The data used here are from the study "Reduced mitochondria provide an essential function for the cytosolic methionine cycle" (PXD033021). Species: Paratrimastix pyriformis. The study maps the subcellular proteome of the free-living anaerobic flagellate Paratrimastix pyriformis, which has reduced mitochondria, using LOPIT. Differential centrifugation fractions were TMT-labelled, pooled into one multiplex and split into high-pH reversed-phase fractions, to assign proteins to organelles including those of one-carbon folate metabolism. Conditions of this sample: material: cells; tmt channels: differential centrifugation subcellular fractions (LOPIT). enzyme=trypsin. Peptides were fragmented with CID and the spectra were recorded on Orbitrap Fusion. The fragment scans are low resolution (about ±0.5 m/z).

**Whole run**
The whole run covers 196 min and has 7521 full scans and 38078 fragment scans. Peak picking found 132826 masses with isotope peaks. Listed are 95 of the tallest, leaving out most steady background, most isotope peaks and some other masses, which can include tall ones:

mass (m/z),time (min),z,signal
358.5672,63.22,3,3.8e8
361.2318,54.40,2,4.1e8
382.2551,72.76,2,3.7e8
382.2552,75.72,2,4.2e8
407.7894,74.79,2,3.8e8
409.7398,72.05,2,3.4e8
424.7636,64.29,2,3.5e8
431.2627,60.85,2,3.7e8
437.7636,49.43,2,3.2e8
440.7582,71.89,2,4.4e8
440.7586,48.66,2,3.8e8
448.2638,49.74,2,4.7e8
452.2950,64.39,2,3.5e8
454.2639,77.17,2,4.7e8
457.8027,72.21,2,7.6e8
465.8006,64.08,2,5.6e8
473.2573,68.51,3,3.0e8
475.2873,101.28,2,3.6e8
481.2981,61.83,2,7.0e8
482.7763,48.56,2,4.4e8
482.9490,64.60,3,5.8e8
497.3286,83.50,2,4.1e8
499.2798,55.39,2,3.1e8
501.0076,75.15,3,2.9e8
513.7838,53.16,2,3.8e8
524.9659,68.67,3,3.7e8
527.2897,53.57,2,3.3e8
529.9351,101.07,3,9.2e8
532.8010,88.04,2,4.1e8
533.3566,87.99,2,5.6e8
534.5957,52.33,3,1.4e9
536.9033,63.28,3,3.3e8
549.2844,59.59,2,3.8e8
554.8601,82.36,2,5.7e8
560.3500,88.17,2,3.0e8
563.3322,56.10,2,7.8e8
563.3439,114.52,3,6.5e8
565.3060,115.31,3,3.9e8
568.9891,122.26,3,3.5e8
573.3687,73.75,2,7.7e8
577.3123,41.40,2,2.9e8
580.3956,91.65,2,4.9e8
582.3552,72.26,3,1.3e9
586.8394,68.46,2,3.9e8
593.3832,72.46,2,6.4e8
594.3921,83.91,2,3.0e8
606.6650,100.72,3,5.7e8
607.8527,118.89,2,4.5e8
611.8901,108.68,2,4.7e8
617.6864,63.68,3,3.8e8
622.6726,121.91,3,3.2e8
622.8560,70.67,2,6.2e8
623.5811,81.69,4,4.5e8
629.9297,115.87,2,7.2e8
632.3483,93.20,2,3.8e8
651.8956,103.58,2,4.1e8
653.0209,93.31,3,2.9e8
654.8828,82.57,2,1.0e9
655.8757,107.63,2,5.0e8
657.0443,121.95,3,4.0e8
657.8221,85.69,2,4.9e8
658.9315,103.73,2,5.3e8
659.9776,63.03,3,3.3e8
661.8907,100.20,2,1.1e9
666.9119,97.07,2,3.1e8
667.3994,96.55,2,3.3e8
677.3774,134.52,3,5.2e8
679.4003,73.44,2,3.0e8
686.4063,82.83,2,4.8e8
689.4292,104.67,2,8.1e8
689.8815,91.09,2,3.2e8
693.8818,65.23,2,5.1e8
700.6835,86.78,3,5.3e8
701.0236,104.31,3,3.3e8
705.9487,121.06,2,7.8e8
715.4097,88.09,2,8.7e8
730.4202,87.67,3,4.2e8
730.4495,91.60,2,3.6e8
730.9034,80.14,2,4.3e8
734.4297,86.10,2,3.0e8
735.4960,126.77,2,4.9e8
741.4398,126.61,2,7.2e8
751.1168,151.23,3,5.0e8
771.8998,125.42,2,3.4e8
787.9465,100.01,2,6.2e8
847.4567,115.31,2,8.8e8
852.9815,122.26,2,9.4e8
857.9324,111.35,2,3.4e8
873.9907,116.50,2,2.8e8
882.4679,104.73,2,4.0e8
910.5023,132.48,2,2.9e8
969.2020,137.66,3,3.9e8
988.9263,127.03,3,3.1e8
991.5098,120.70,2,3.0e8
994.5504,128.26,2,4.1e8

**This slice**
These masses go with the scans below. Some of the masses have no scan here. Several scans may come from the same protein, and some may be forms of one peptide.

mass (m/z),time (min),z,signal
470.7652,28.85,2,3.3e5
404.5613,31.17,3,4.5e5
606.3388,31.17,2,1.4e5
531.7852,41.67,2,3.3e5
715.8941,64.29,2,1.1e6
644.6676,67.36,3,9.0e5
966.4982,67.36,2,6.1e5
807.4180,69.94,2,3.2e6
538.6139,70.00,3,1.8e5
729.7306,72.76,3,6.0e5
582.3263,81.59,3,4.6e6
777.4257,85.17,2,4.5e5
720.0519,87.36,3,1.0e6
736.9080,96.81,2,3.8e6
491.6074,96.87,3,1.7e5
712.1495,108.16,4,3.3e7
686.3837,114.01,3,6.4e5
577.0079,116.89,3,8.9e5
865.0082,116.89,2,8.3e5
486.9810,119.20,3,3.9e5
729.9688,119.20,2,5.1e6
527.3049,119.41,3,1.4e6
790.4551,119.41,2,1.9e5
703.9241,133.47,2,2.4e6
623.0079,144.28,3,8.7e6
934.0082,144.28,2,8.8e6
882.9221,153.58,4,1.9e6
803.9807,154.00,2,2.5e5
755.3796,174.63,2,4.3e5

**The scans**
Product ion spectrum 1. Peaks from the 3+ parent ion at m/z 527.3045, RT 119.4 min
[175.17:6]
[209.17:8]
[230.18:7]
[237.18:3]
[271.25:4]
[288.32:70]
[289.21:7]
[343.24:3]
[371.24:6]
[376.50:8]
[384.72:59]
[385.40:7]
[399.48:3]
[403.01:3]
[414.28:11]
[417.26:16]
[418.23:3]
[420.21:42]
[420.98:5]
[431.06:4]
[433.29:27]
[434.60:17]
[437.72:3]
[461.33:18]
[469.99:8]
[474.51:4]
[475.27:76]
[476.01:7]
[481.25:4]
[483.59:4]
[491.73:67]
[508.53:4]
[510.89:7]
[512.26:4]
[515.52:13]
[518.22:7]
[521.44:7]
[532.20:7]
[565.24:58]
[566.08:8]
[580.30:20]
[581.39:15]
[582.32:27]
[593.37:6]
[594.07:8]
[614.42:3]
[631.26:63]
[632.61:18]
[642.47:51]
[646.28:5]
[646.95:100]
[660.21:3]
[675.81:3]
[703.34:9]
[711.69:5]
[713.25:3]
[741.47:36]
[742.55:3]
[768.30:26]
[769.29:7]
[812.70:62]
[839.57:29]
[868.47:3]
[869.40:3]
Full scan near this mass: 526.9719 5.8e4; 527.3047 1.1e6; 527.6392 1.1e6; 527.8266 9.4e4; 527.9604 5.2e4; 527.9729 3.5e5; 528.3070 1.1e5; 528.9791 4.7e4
Fragment assignments:
b10++	646.95
b7++	475.27
y2	288.32
y5	631.26
b6	812.70
y6++	384.72
b4	642.47
y7++	420.21
b5	741.47
y7	839.57
b9++	582.32
y6	768.30
y3	417.26
b2	414.28
b11++	703.34
y3++	209.17
y8++	469.99
y4	532.20
y6 isotope	769.29
y1	175.17
b5 isotope	742.55
y3 isotope	418.23
b1	343.24
Match: (tmt)-LADLVAHVDELR (99%)
Source protein: Uncharacterized protein (PAPYR_341, A0ABQ8UZ97)

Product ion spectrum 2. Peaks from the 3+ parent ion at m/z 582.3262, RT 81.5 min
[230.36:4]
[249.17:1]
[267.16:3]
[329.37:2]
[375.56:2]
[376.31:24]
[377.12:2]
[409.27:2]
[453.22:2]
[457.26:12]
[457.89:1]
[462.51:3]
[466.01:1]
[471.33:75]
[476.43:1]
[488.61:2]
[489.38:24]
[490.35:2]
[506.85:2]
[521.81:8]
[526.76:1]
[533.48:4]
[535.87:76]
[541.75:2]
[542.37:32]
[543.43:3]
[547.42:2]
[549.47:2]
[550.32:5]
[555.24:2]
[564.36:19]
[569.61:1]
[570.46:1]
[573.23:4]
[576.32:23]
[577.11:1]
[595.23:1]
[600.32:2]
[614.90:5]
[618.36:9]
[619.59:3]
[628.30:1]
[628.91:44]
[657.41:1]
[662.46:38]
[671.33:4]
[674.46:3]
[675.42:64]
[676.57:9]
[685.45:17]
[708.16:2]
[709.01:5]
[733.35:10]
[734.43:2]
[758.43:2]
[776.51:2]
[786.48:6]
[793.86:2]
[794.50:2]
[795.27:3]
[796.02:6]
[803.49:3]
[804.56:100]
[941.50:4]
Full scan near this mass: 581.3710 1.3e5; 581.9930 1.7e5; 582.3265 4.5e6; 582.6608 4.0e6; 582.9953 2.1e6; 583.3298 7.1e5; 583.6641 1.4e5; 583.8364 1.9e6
Fragment assignments:
y5	804.56
b8++	535.87
y4	675.42
b10++	628.91
b4	662.46
y8++	542.37
y2	489.38
y1	376.31
prec-H2O+++	576.32
b9++	564.36
b11++	685.45
b5	733.35
y3	618.36
y4 isotope	676.57
y11++	709.01
y8-H2O++	533.48
y2 isotope	490.35
y7++	506.85
y1 isotope	377.12
b5 isotope	734.43
Match: (tmt)-VFADAAHEGEIK(tmt) (99%)
Source protein: 60S ribosomal protein L10a (PAPYR_5675, A0ABQ8UKK6)

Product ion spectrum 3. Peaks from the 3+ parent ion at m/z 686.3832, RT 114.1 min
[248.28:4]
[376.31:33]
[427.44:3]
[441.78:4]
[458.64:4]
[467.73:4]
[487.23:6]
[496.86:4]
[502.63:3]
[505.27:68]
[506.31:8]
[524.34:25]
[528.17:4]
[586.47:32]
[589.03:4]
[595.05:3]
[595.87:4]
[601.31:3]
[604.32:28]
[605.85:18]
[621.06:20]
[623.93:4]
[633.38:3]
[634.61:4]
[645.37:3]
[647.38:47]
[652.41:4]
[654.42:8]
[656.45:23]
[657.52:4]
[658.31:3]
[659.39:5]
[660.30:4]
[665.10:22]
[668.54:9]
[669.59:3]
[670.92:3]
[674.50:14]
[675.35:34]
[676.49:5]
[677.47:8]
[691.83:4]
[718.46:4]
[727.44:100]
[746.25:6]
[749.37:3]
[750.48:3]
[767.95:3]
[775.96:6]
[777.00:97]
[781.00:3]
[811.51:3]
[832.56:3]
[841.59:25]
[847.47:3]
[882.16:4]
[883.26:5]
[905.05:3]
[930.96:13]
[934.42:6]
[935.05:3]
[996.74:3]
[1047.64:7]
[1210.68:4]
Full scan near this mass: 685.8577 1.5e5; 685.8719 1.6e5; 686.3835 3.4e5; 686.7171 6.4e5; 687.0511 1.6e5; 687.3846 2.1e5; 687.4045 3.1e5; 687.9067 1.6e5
Fragment assignments:
b12++	727.44
b13++	777.00
y2	505.27
b10-H2O++	647.38
y4	675.35
y1	376.31
y3	604.32
b8++	524.34
b14++	841.59
b10++	656.45
b9++	605.85
y2 isotope	506.31
b8	1047.64
b7	934.42
y2-H2O	487.23
y4 isotope	676.49
b7++	467.73
b11++	691.83
b9	1210.68
y6	847.47
Match: (tmt)-AFAEQSALYTAAVEK(tmt) (99%)
Source protein: VPS37 C-terminal domain-containing protein (PAPYR_3796, A0ABQ8ULK5)

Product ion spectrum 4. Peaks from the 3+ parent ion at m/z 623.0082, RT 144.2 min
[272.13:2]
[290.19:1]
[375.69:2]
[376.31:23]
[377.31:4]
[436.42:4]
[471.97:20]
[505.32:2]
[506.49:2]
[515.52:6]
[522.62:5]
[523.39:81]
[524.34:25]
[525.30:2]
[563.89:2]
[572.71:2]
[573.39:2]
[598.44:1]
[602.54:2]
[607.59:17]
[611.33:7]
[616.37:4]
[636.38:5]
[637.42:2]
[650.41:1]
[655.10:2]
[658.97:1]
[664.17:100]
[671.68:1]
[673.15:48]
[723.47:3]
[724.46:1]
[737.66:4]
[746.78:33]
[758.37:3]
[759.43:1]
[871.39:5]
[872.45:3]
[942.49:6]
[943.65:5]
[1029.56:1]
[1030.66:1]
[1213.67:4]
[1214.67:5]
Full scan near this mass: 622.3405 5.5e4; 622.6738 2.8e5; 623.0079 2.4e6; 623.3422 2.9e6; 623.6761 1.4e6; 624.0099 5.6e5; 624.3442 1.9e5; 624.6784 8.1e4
Fragment assignments:
b10-H2O++	664.17
y2	523.39
b10++	673.15
b11++	746.78
y2 isotope	524.34
y1	376.31
b6++	471.97
b9-H2O++	607.59
b3	611.33
b6	942.49
b7++	515.52
y3	636.38
b5	871.39
b9-H2O	1213.67
b9++	616.37
y1 isotope	377.31
b4	758.37
b5 isotope	872.45
y4	723.47
b8-H2O++	563.89
y3 isotope	637.42
b7	1029.56
b4 isotope	759.43
y4 isotope	724.46
b7 isotope	1030.66
Match: (tmt)-YSMFLASDSLFK(tmt) (99%)
Source protein: 60S ribosomal protein L10a (PAPYR_5675, A0ABQ8UKK6)

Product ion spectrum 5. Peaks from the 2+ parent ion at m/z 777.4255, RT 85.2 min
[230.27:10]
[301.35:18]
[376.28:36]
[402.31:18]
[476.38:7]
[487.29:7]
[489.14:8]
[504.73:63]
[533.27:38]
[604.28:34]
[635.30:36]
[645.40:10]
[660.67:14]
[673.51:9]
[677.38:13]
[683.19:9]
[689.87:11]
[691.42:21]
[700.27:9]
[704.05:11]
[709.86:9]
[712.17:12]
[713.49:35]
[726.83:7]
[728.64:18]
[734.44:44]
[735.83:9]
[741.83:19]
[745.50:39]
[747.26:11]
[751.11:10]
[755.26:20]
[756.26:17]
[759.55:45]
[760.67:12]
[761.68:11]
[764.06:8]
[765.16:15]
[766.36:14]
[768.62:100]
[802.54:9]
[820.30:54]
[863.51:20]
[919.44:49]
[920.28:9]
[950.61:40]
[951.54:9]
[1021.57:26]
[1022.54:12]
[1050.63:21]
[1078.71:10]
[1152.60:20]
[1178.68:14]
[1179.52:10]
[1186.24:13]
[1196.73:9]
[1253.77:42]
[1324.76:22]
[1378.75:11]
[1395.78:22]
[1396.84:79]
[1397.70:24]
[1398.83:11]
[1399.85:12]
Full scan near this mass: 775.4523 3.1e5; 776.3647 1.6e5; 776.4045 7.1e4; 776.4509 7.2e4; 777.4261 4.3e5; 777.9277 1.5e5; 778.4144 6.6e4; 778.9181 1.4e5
Fragment assignments:
prec-H2O++	768.62
b6	820.30
b7	919.44
y4	734.44
y9	1253.77
y6	950.61
b3	533.27
y1	376.28
y3	635.30
b4	604.28
y7	1021.57
b5	691.42
b8	1050.63
y5	863.51
y8	1152.60
b2	402.31
b1	301.35
b9	1178.68
y7 isotope	1022.54
b9 isotope	1179.52
b7 isotope	920.28
b6-H2O	802.54
y6 isotope	951.54
y2-NH3	487.29
Match: (tmt)-ATMASEVMQK(tmt) (99%)
Source protein: Uncharacterized protein (PAPYR_341, A0ABQ8UZ97)

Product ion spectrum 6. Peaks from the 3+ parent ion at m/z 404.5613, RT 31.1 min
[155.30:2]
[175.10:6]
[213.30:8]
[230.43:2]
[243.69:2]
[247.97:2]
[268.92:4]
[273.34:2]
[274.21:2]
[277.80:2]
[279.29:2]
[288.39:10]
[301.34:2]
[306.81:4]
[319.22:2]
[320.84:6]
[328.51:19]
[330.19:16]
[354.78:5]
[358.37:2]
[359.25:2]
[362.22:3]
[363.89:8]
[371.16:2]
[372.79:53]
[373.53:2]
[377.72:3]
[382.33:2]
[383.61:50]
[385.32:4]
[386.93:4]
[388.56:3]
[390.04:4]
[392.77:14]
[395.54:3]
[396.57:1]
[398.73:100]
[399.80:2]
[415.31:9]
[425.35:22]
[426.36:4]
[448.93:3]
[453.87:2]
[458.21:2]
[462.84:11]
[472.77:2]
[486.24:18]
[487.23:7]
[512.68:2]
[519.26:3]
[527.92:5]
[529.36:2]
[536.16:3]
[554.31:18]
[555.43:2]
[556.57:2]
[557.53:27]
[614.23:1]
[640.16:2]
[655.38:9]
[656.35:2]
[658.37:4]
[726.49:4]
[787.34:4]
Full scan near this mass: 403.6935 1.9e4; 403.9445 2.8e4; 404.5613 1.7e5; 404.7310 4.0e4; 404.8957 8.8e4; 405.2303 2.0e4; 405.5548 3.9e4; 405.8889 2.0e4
Fragment assignments:
prec-H2O+++	398.73
b4	557.53
y3	425.35
y5++	328.51
y4	554.31
b3	486.24
b7++	462.84
y2	288.39
y5	655.38
b2	415.31
y3++ or y5-H2O+++	213.30
y6++	363.89
b3 isotope	487.23
y1	175.10
y6	726.49
b5	658.37
b6	787.34
y3 isotope	426.36
y5 isotope	656.35
y4 isotope	555.43
Match: (tmt)-QGAATEHIR (99%)
Source protein: Uncharacterized protein (PAPYR_341, A0ABQ8UZ97)

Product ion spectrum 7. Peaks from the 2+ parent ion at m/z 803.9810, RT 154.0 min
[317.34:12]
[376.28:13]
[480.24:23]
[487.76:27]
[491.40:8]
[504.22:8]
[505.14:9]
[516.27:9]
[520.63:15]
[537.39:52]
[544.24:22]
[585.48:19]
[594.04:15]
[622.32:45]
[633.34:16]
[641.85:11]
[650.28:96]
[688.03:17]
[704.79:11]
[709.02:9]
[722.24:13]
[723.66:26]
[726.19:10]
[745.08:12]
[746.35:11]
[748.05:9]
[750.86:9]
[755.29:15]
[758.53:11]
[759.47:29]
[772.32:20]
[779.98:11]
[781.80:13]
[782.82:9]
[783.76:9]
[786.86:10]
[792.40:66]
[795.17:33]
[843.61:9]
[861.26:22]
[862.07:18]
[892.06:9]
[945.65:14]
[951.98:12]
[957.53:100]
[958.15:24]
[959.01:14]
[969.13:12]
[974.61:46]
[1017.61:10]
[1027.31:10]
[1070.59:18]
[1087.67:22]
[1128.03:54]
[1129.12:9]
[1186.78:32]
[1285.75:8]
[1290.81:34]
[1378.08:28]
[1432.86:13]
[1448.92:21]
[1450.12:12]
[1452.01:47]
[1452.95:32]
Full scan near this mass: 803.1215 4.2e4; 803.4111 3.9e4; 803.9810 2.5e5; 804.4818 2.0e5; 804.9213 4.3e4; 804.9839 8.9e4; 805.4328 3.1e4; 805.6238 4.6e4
Fragment assignments:
y8	957.53
b4	650.28
y10	1128.03
b3	537.39
b7	974.61
y11	1290.81
prec-H2O++	795.17
b9	1186.78
b2	480.24
b8	1087.67
y9 or b8-NH3	1070.59
y5	633.34
b11	1432.86
b1	317.34
y6	746.35
b6-H2O or y7-NH3	843.61
y10 isotope	1129.12
b10	1285.75
Match: (tmt)-SYGLPNLLVVFR (99%)
Source protein: Piwi-like protein (PAPYR_7411, A0ABQ8UHF4)

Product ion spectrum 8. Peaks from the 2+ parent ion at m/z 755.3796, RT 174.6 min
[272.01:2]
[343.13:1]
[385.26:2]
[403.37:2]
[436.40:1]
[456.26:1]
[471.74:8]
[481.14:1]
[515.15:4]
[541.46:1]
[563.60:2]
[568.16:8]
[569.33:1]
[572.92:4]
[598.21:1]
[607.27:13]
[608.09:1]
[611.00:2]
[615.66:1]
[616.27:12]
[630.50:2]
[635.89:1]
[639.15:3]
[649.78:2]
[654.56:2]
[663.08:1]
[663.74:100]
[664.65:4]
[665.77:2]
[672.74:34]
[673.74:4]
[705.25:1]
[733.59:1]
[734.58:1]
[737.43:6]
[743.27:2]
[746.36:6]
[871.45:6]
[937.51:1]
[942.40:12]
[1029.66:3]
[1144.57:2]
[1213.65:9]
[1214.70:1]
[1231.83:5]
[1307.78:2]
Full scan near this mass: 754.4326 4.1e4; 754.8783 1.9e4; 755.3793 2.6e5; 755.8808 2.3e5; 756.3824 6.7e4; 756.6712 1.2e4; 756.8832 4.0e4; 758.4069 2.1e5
Relative to scan 4, this peptide measures about 357.26 Da lighter. Shared peaks include scan 4's b3, b5, b6 and b7.
Fragment assignments:
b6	942.40
b9-H2O	1213.65
y5	568.16
b5	871.45
prec-H2O++	746.36
b7	1029.66
y6	639.15
b3	611.00
y5 isotope	569.33
b9-H2O isotope	1214.70
Match: (tmt)-YSMFLASDSLF (99%)
Source protein: 60S ribosomal protein L10a (PAPYR_5675, A0ABQ8UKK6)

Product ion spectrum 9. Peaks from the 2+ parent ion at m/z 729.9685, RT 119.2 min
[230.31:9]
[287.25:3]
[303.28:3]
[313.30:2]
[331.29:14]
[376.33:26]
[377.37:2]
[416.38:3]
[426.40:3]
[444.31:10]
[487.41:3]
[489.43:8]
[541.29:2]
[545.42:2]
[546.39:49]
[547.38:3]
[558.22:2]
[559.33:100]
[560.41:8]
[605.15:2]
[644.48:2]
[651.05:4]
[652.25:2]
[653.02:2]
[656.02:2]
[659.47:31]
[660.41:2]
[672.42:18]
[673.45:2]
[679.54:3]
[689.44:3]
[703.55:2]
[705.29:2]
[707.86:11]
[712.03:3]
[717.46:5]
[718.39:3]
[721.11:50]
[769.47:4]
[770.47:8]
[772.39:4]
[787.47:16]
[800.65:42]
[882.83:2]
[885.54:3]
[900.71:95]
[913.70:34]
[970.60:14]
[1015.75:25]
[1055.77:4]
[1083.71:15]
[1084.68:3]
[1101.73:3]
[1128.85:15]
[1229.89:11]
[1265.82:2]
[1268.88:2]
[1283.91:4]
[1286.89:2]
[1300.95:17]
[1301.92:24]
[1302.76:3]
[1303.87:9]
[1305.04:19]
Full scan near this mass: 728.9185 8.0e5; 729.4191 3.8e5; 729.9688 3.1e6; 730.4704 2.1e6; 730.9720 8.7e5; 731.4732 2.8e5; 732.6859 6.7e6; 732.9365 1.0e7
Fragment assignments:
b3	559.33
y6	900.71
prec-H2O++	721.11
y3	546.39
b5	800.65
b6	913.70
y4	659.47
y1	376.33
y7	1015.75
b4	672.42
y5	787.47
b8	1083.71
y8	1128.85
b1	331.29
b7	970.60
b2	444.31
y2	489.43
y5-NH3	770.47
b3 isotope	560.41
y5-H2O	769.47
a8	1055.77
a6	885.54
y3 isotope	547.38
b8 isotope	1084.68
a2	416.38
a1	303.28
b2-H2O	426.40
y4 isotope	660.41
y1 isotope	377.37
b4 isotope	673.45
Match: (tmt)-TIDLQIGLK(tmt) (99%)
Source protein: 60S ribosomal protein L10a (PAPYR_5675, A0ABQ8UKK6)

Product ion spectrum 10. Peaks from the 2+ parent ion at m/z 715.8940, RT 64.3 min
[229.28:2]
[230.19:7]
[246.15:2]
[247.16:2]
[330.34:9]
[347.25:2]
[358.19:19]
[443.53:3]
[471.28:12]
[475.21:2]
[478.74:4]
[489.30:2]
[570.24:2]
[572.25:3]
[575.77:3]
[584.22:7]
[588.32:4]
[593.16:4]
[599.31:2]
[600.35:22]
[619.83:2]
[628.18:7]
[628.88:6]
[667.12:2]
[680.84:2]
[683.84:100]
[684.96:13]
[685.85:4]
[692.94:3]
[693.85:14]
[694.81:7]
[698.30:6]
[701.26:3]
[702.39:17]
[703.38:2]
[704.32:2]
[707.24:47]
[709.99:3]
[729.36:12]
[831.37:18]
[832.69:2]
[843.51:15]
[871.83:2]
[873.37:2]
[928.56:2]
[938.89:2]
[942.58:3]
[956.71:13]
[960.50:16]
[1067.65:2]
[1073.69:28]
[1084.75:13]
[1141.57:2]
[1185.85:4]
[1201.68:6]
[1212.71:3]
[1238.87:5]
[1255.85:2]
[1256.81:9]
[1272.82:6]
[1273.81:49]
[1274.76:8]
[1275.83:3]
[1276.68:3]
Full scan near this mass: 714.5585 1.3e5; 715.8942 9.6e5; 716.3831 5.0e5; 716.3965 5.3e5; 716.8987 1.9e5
Fragment assignments:
prec-H2O++	707.24
y9	1073.69
b3	600.35
b1	358.19
y7	831.37
y6	702.39
y8	960.50
b5	843.51
b6	956.71
b7	1084.75
b2	471.28
b4	729.36
a1	330.34
b9	1256.81
b9-H2O	1238.87
y5	588.32
y8-H2O	942.58
a3	572.25
b7-NH3	1067.65
y4	475.21
y2-NH3	229.28
y3	347.25
y6 isotope	703.38
y2	246.15
Match: (tmt)-QLEENLQTAR (99%)
Source protein: Uncharacterized protein (PAPYR_341, A0ABQ8UZ97)

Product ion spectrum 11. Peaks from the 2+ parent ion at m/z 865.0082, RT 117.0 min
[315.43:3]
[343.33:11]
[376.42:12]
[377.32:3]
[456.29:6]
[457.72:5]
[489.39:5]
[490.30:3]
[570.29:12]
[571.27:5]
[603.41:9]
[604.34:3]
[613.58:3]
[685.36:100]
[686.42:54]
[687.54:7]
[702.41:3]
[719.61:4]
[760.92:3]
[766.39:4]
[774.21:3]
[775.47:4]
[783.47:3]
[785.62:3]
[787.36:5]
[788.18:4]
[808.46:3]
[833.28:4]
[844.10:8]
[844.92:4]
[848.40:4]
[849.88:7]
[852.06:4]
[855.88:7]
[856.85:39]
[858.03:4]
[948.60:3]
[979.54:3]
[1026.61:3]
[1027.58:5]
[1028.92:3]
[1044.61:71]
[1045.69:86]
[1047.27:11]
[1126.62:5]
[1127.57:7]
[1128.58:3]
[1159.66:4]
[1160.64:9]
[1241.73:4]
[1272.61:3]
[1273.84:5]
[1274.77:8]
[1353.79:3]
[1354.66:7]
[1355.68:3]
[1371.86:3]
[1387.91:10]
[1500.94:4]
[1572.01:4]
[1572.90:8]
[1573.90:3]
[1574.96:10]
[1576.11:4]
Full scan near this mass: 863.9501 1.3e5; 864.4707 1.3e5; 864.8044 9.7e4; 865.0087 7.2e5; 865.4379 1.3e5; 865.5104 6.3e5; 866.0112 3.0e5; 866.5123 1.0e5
Fragment assignments:
b4	685.36
y7	1044.61
b4 isotope	686.42
prec-NH3++	856.85
y1	376.42
b3	570.29
b1	343.33
y3	603.41
b2	456.29
b3 isotope	571.27
b8	1126.62
y2	489.39
y8	1159.66
y4	702.41
y3 isotope	604.34
y1 isotope	377.32
y7-H2O	1026.61
b10	1353.79
Match: (tmt)-LLNDPNMVNLK(tmt) (99%)
Source protein: Uncharacterized protein (PAPYR_8014, A0ABQ8UG89)

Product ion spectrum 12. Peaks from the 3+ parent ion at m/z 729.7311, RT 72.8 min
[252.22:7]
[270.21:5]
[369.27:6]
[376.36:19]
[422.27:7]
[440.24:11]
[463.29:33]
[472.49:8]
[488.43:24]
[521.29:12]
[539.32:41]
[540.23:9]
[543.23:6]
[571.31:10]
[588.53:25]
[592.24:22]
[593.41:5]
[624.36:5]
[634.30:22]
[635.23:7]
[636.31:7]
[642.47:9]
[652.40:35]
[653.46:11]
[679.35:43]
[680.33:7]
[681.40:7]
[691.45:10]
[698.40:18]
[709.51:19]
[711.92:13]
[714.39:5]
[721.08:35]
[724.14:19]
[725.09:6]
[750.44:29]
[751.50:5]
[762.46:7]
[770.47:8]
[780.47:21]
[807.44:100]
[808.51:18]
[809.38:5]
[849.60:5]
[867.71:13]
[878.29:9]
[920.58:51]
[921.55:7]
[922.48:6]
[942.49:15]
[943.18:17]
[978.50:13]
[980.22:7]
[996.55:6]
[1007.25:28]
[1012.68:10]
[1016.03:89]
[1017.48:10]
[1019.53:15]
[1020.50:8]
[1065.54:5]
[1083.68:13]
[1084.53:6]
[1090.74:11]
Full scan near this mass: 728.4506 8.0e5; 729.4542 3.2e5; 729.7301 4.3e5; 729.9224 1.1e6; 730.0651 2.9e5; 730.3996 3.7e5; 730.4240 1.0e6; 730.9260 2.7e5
Fragment assignments:
b15++	1007.25
y8++	588.53
y6++	488.43
y10++	709.51
b14++	942.49
b9	1083.68
b4	571.31
b8	1012.68
b13++	878.29
b5	642.47
b6	770.47
b9 isotope	1084.53
b9-H2O	1065.54
b5-H2O	624.36
y13-H2O++	849.60
Match: (tmt)-NGAVAQLEAEGQK(tmt)EER (99%)
Source protein: Uncharacterized protein (PAPYR_341, A0ABQ8UZ97)

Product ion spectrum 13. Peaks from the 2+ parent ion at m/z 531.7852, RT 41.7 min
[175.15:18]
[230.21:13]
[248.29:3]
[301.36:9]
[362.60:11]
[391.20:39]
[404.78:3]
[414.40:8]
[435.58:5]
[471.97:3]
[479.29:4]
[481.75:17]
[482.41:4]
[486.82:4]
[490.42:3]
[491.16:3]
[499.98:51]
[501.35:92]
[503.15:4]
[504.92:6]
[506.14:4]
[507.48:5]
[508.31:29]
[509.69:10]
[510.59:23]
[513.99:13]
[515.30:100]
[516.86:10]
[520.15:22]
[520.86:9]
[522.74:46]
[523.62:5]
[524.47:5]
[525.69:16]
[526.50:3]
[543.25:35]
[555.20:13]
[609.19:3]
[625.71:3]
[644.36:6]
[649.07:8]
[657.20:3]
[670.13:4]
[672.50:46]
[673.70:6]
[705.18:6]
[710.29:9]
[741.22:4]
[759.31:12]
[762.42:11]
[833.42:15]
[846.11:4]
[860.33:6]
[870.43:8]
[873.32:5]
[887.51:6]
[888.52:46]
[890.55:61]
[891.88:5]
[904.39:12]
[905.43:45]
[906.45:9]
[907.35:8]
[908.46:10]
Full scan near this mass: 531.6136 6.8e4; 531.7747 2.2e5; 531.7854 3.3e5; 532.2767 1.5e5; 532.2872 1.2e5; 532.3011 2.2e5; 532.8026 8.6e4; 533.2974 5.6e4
Fragment assignments:
a3	515.30
b4	672.50
prec-H2O++	522.74
b6	888.52
y3	391.20
b3	543.25
y4	520.15
y1	175.15
b5	759.31
y6	762.42
b1	301.36
y5	649.07
b2	414.40
b6-H2O	870.43
b4 isotope	673.70
a4	644.36
y4-NH3	503.15
Match: (tmt)-ALEESER (85%)
Source protein: Uncharacterized protein (PAPYR_341, A0ABQ8UZ97)

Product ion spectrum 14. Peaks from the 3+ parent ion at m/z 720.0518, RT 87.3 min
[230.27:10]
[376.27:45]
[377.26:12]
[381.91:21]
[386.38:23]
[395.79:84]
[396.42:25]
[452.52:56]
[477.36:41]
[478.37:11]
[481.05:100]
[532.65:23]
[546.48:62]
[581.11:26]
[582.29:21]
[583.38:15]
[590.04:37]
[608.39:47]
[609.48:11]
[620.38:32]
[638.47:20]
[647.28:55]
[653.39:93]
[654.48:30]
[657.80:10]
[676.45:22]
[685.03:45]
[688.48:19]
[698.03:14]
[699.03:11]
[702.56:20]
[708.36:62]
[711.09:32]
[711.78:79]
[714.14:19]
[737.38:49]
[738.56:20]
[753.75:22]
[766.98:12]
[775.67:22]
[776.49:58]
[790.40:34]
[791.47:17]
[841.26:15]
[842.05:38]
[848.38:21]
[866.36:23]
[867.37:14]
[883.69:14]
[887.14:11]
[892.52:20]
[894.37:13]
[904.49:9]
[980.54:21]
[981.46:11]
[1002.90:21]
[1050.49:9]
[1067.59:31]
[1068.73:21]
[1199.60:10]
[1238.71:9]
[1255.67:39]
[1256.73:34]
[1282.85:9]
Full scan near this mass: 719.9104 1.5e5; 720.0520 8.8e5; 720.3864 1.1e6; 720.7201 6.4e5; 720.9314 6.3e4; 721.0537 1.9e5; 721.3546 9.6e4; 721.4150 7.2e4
Fragment assignments:
b8++	481.05
b5	653.39
b6++	395.79
b12++	711.78
b9++	546.48
b7++	452.52
b11++	647.28
y4	737.38
y3	608.39
y1	376.27
y10++	685.03
y2	477.36
y9	1255.67
b10++	590.04
y9 isotope	1256.73
b6	790.40
y7	1067.59
b5 isotope	654.48
b2	386.38
y5	866.36
y11++	753.75
y7 isotope	1068.73
y5-H2O	848.38
y6	980.54
b12-H2O++	702.56
y4 isotope	738.56
prec-H2O+++	714.14
b6 isotope	791.47
y5 isotope	867.37
b13-H2O++	766.98
y1 isotope	377.26
y3 isotope	609.48
y6 isotope	981.46
y14++	887.14
y2 isotope	478.37
y7-NH3	1050.49
Match: (tmt)-GVPVAHLGMSNEEMTK(tmt) (99%)
Source protein: 60S ribosomal protein L10a (PAPYR_5675, A0ABQ8UKK6)

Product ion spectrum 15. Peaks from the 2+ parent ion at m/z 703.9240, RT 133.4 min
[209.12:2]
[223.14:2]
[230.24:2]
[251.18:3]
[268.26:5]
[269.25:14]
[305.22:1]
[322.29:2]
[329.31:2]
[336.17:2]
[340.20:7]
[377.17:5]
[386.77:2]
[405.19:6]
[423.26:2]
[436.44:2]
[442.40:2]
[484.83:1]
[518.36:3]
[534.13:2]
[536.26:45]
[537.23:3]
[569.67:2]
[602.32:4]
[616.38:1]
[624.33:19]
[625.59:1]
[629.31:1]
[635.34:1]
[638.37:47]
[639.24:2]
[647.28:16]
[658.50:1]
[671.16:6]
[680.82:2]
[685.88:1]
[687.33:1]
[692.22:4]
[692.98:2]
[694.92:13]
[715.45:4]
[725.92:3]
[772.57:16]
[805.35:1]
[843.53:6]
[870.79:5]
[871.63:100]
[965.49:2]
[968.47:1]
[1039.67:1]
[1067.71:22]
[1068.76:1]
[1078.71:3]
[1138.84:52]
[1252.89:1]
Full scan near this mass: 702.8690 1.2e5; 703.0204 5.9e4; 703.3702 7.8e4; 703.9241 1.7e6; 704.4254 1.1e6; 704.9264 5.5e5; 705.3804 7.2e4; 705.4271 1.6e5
Fragment assignments:
b6	871.63
b9	1138.84
b10++	638.37
y5	536.26
b8	1067.71
b5	772.57
y2	269.25
prec-H2O++	694.92
y3	340.20
a6	843.53
b3	602.32
b4	715.45
y2-H2O	251.18
y5 isotope	537.23
y5-H2O	518.36
y10	1078.71
b1	329.31
b2	442.40
y9	965.49
b8 isotope	1068.76
Match: (tmt)-VLC(cam)LGVPVAHL (99%)
Source protein: 60S ribosomal protein L10a (PAPYR_5675, A0ABQ8UKK6)

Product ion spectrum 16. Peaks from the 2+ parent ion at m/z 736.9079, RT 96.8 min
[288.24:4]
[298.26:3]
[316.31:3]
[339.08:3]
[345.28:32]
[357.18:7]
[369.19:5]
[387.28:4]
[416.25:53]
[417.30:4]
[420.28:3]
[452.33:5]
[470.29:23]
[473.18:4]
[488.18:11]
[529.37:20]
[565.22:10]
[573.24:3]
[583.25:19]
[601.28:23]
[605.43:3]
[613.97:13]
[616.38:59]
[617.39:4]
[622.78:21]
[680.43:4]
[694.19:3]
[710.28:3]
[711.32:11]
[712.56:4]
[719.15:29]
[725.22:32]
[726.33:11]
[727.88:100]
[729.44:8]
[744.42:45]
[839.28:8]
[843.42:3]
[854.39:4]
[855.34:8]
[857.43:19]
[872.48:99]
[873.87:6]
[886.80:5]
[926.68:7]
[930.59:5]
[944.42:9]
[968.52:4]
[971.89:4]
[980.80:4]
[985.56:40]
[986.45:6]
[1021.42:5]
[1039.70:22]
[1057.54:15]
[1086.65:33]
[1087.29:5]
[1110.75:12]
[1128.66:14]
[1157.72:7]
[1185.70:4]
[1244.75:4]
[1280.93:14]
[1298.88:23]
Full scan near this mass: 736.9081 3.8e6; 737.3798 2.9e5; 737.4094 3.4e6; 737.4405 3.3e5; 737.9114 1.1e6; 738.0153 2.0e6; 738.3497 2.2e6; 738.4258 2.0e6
Fragment assignments:
prec-H2O++	727.88
y8	872.48
y6	616.38
y4	416.25
y7	744.42
y9	985.56
y10	1086.65
y3	345.28
b5-H2O	470.29
b6	601.28
y12++	622.78
y5	529.37
b6-H2O	583.25
b8	857.43
b10	1057.54
b11	1128.66
y12-H2O++	613.97
b5	488.18
b7-H2O	711.32
b9	944.42
b7	729.44
y11	1157.72
y9 isotope	986.45
b4-H2O	369.19
y13++	680.43
y12	1244.75
b12	1185.70
y8-H2O	854.39
y4 isotope	417.30
b4	387.28
y6 isotope	617.39
y9-NH3	968.52
b3-H2O	298.26
a6	573.24
Match: IDSATLQQSIAGIR (99%)
Source protein: 60S ribosomal protein L10a (PAPYR_5675, A0ABQ8UKK6)

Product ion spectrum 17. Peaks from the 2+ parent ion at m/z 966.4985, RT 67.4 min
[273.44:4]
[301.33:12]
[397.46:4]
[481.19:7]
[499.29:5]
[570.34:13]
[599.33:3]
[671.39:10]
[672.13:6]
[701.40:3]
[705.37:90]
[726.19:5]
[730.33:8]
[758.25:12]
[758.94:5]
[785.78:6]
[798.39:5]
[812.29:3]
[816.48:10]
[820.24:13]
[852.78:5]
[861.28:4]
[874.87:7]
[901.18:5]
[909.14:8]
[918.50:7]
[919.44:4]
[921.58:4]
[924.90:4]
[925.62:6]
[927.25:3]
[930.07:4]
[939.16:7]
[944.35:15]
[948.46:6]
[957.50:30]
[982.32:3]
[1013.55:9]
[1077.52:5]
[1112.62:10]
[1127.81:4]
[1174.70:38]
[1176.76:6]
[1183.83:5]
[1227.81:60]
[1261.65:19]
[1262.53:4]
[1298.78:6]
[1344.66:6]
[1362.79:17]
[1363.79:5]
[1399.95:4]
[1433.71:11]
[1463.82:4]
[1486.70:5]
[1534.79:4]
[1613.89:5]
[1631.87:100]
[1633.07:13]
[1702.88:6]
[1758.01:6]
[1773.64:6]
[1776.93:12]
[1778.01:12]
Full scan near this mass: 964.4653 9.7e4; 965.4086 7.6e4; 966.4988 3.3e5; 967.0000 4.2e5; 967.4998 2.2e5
Fragment assignments:
y17	1631.87
y7	705.37
b11	1227.81
y12	1174.70
prec-H2O++	957.50
y13	1261.65
y14	1362.79
b4	570.34
y8	820.24
y17 isotope	1633.07
b6	758.25
b1	301.33
y15	1433.71
b10	1112.62
b5	671.39
y17++	816.48
b9	1013.55
b3-H2O	481.19
y14-H2O	1344.66
b17	1758.01
b12	1298.78
y14 isotope	1363.79
b3	499.29
y17-H2O	1613.89
y11	1077.52
b14	1486.70
y13 isotope	1262.53
y16	1534.79
Match: (tmt)-APTATSPSAVDATSEAAR (99%)
Source protein: Spp2/MOS2 G-patch domain-containing protein (PAPYR_912, A0ABQ8UY36)

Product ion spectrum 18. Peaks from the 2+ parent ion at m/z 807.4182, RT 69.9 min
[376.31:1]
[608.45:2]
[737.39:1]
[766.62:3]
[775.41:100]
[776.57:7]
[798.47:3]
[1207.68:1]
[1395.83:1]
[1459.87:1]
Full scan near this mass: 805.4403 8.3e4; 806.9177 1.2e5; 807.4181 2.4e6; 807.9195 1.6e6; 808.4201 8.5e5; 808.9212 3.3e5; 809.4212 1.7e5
Compared with scan 14, the neutral mass is about 544.31 Da lighter. The peaks in common include that scan's y1, y3 and y4.
Fragment assignments:
prec-H2O++	798.47
y3	608.45
y4	737.39
y1	376.31
Match: (tmt)-LGM(ox)SNEEMTK(tmt) (90%)
Source protein: 60S ribosomal protein L10a (PAPYR_5675, A0ABQ8UKK6)

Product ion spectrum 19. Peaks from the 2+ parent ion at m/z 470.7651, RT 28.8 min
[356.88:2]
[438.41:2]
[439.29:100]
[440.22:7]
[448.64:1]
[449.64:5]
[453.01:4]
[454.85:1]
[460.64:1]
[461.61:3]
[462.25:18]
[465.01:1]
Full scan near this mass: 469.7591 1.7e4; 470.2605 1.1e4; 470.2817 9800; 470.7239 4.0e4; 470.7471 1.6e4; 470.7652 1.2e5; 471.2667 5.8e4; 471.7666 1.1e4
Fragment assignments: no assignments
Match: not identified

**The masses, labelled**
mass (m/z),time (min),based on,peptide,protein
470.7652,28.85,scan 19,not assigned,-
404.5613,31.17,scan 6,(tmt)-QGAATEHIR,Uncharacterized protein (A0ABQ8UZ97)
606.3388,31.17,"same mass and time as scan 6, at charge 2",(tmt)-QGAATEHIR,Uncharacterized protein (A0ABQ8UZ97)
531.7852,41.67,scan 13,(tmt)-ALEESER,Uncharacterized protein (A0ABQ8UZ97)
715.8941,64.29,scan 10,(tmt)-QLEENLQTAR,Uncharacterized protein (A0ABQ8UZ97)
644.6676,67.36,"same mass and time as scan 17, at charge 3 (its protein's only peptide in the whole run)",(tmt)-APTATSPSAVDATSEAAR,Spp2/MOS2 G-patch domain-containing protein (A0ABQ8UY36) (rests on one peptide)
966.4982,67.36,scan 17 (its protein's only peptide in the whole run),(tmt)-APTATSPSAVDATSEAAR,Spp2/MOS2 G-patch domain-containing protein (A0ABQ8UY36) (rests on one peptide)
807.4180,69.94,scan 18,(tmt)-LGM(ox)SNEEMTK(tmt),60S ribosomal protein L10a (A0ABQ8UKK6)
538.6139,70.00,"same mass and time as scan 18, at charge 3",(tmt)-LGM(ox)SNEEMTK(tmt),60S ribosomal protein L10a (A0ABQ8UKK6)
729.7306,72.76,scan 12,(tmt)-NGAVAQLEAEGQK(tmt)EER,Uncharacterized protein (A0ABQ8UZ97)
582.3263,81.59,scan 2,(tmt)-VFADAAHEGEIK(tmt),60S ribosomal protein L10a (A0ABQ8UKK6)
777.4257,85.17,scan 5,(tmt)-ATMASEVMQK(tmt),Uncharacterized protein (A0ABQ8UZ97)
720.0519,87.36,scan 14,(tmt)-GVPVAHLGMSNEEMTK(tmt),60S ribosomal protein L10a (A0ABQ8UKK6)
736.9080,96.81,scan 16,IDSATLQQSIAGIR,60S ribosomal protein L10a (A0ABQ8UKK6)
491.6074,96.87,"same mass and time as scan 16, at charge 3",IDSATLQQSIAGIR,60S ribosomal protein L10a (A0ABQ8UKK6)
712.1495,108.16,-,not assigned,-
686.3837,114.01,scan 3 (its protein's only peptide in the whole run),(tmt)-AFAEQSALYTAAVEK(tmt),VPS37 C-terminal domain-containing protein (A0ABQ8ULK5) (rests on one peptide)
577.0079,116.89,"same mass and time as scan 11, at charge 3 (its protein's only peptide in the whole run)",(tmt)-LLNDPNMVNLK(tmt),Uncharacterized protein (A0ABQ8UG89) (rests on one peptide)
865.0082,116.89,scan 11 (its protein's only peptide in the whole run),(tmt)-LLNDPNMVNLK(tmt),Uncharacterized protein (A0ABQ8UG89) (rests on one peptide)
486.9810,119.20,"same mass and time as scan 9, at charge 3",(tmt)-TIDLQIGLK(tmt),60S ribosomal protein L10a (A0ABQ8UKK6)
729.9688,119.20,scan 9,(tmt)-TIDLQIGLK(tmt),60S ribosomal protein L10a (A0ABQ8UKK6)
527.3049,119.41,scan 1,(tmt)-LADLVAHVDELR,Uncharacterized protein (A0ABQ8UZ97)
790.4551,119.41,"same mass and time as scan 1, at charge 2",(tmt)-LADLVAHVDELR,Uncharacterized protein (A0ABQ8UZ97)
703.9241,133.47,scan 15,(tmt)-VLC(cam)LGVPVAHL,60S ribosomal protein L10a (A0ABQ8UKK6)
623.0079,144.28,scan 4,(tmt)-YSMFLASDSLFK(tmt),60S ribosomal protein L10a (A0ABQ8UKK6)
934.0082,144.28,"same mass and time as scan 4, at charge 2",(tmt)-YSMFLASDSLFK(tmt),60S ribosomal protein L10a (A0ABQ8UKK6)
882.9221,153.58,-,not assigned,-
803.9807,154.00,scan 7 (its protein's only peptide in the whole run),(tmt)-SYGLPNLLVVFR,Piwi-like protein (A0ABQ8UHF4) (rests on one peptide)
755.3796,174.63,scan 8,(tmt)-YSMFLASDSLF,60S ribosomal protein L10a (A0ABQ8UKK6)

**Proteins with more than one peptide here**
- Scans 1, 5, 6, 10, 12 and 13: 6 peptides of Uncharacterized protein (PAPYR_341, A0ABQ8UZ97). These scans cover residues 167-182, 336-351, 558-569, 811-820 and 833-842 of its 1554 residues.
- Scans 2, 4, 8, 9, 14, 15, 16 and 18: 8 peptides of 60S ribosomal protein L10a (PAPYR_5675, A0ABQ8UKK6). These scans cover residues 4-17, 30-38, 66-77, 111-122 and 166-185 of its 221 residues.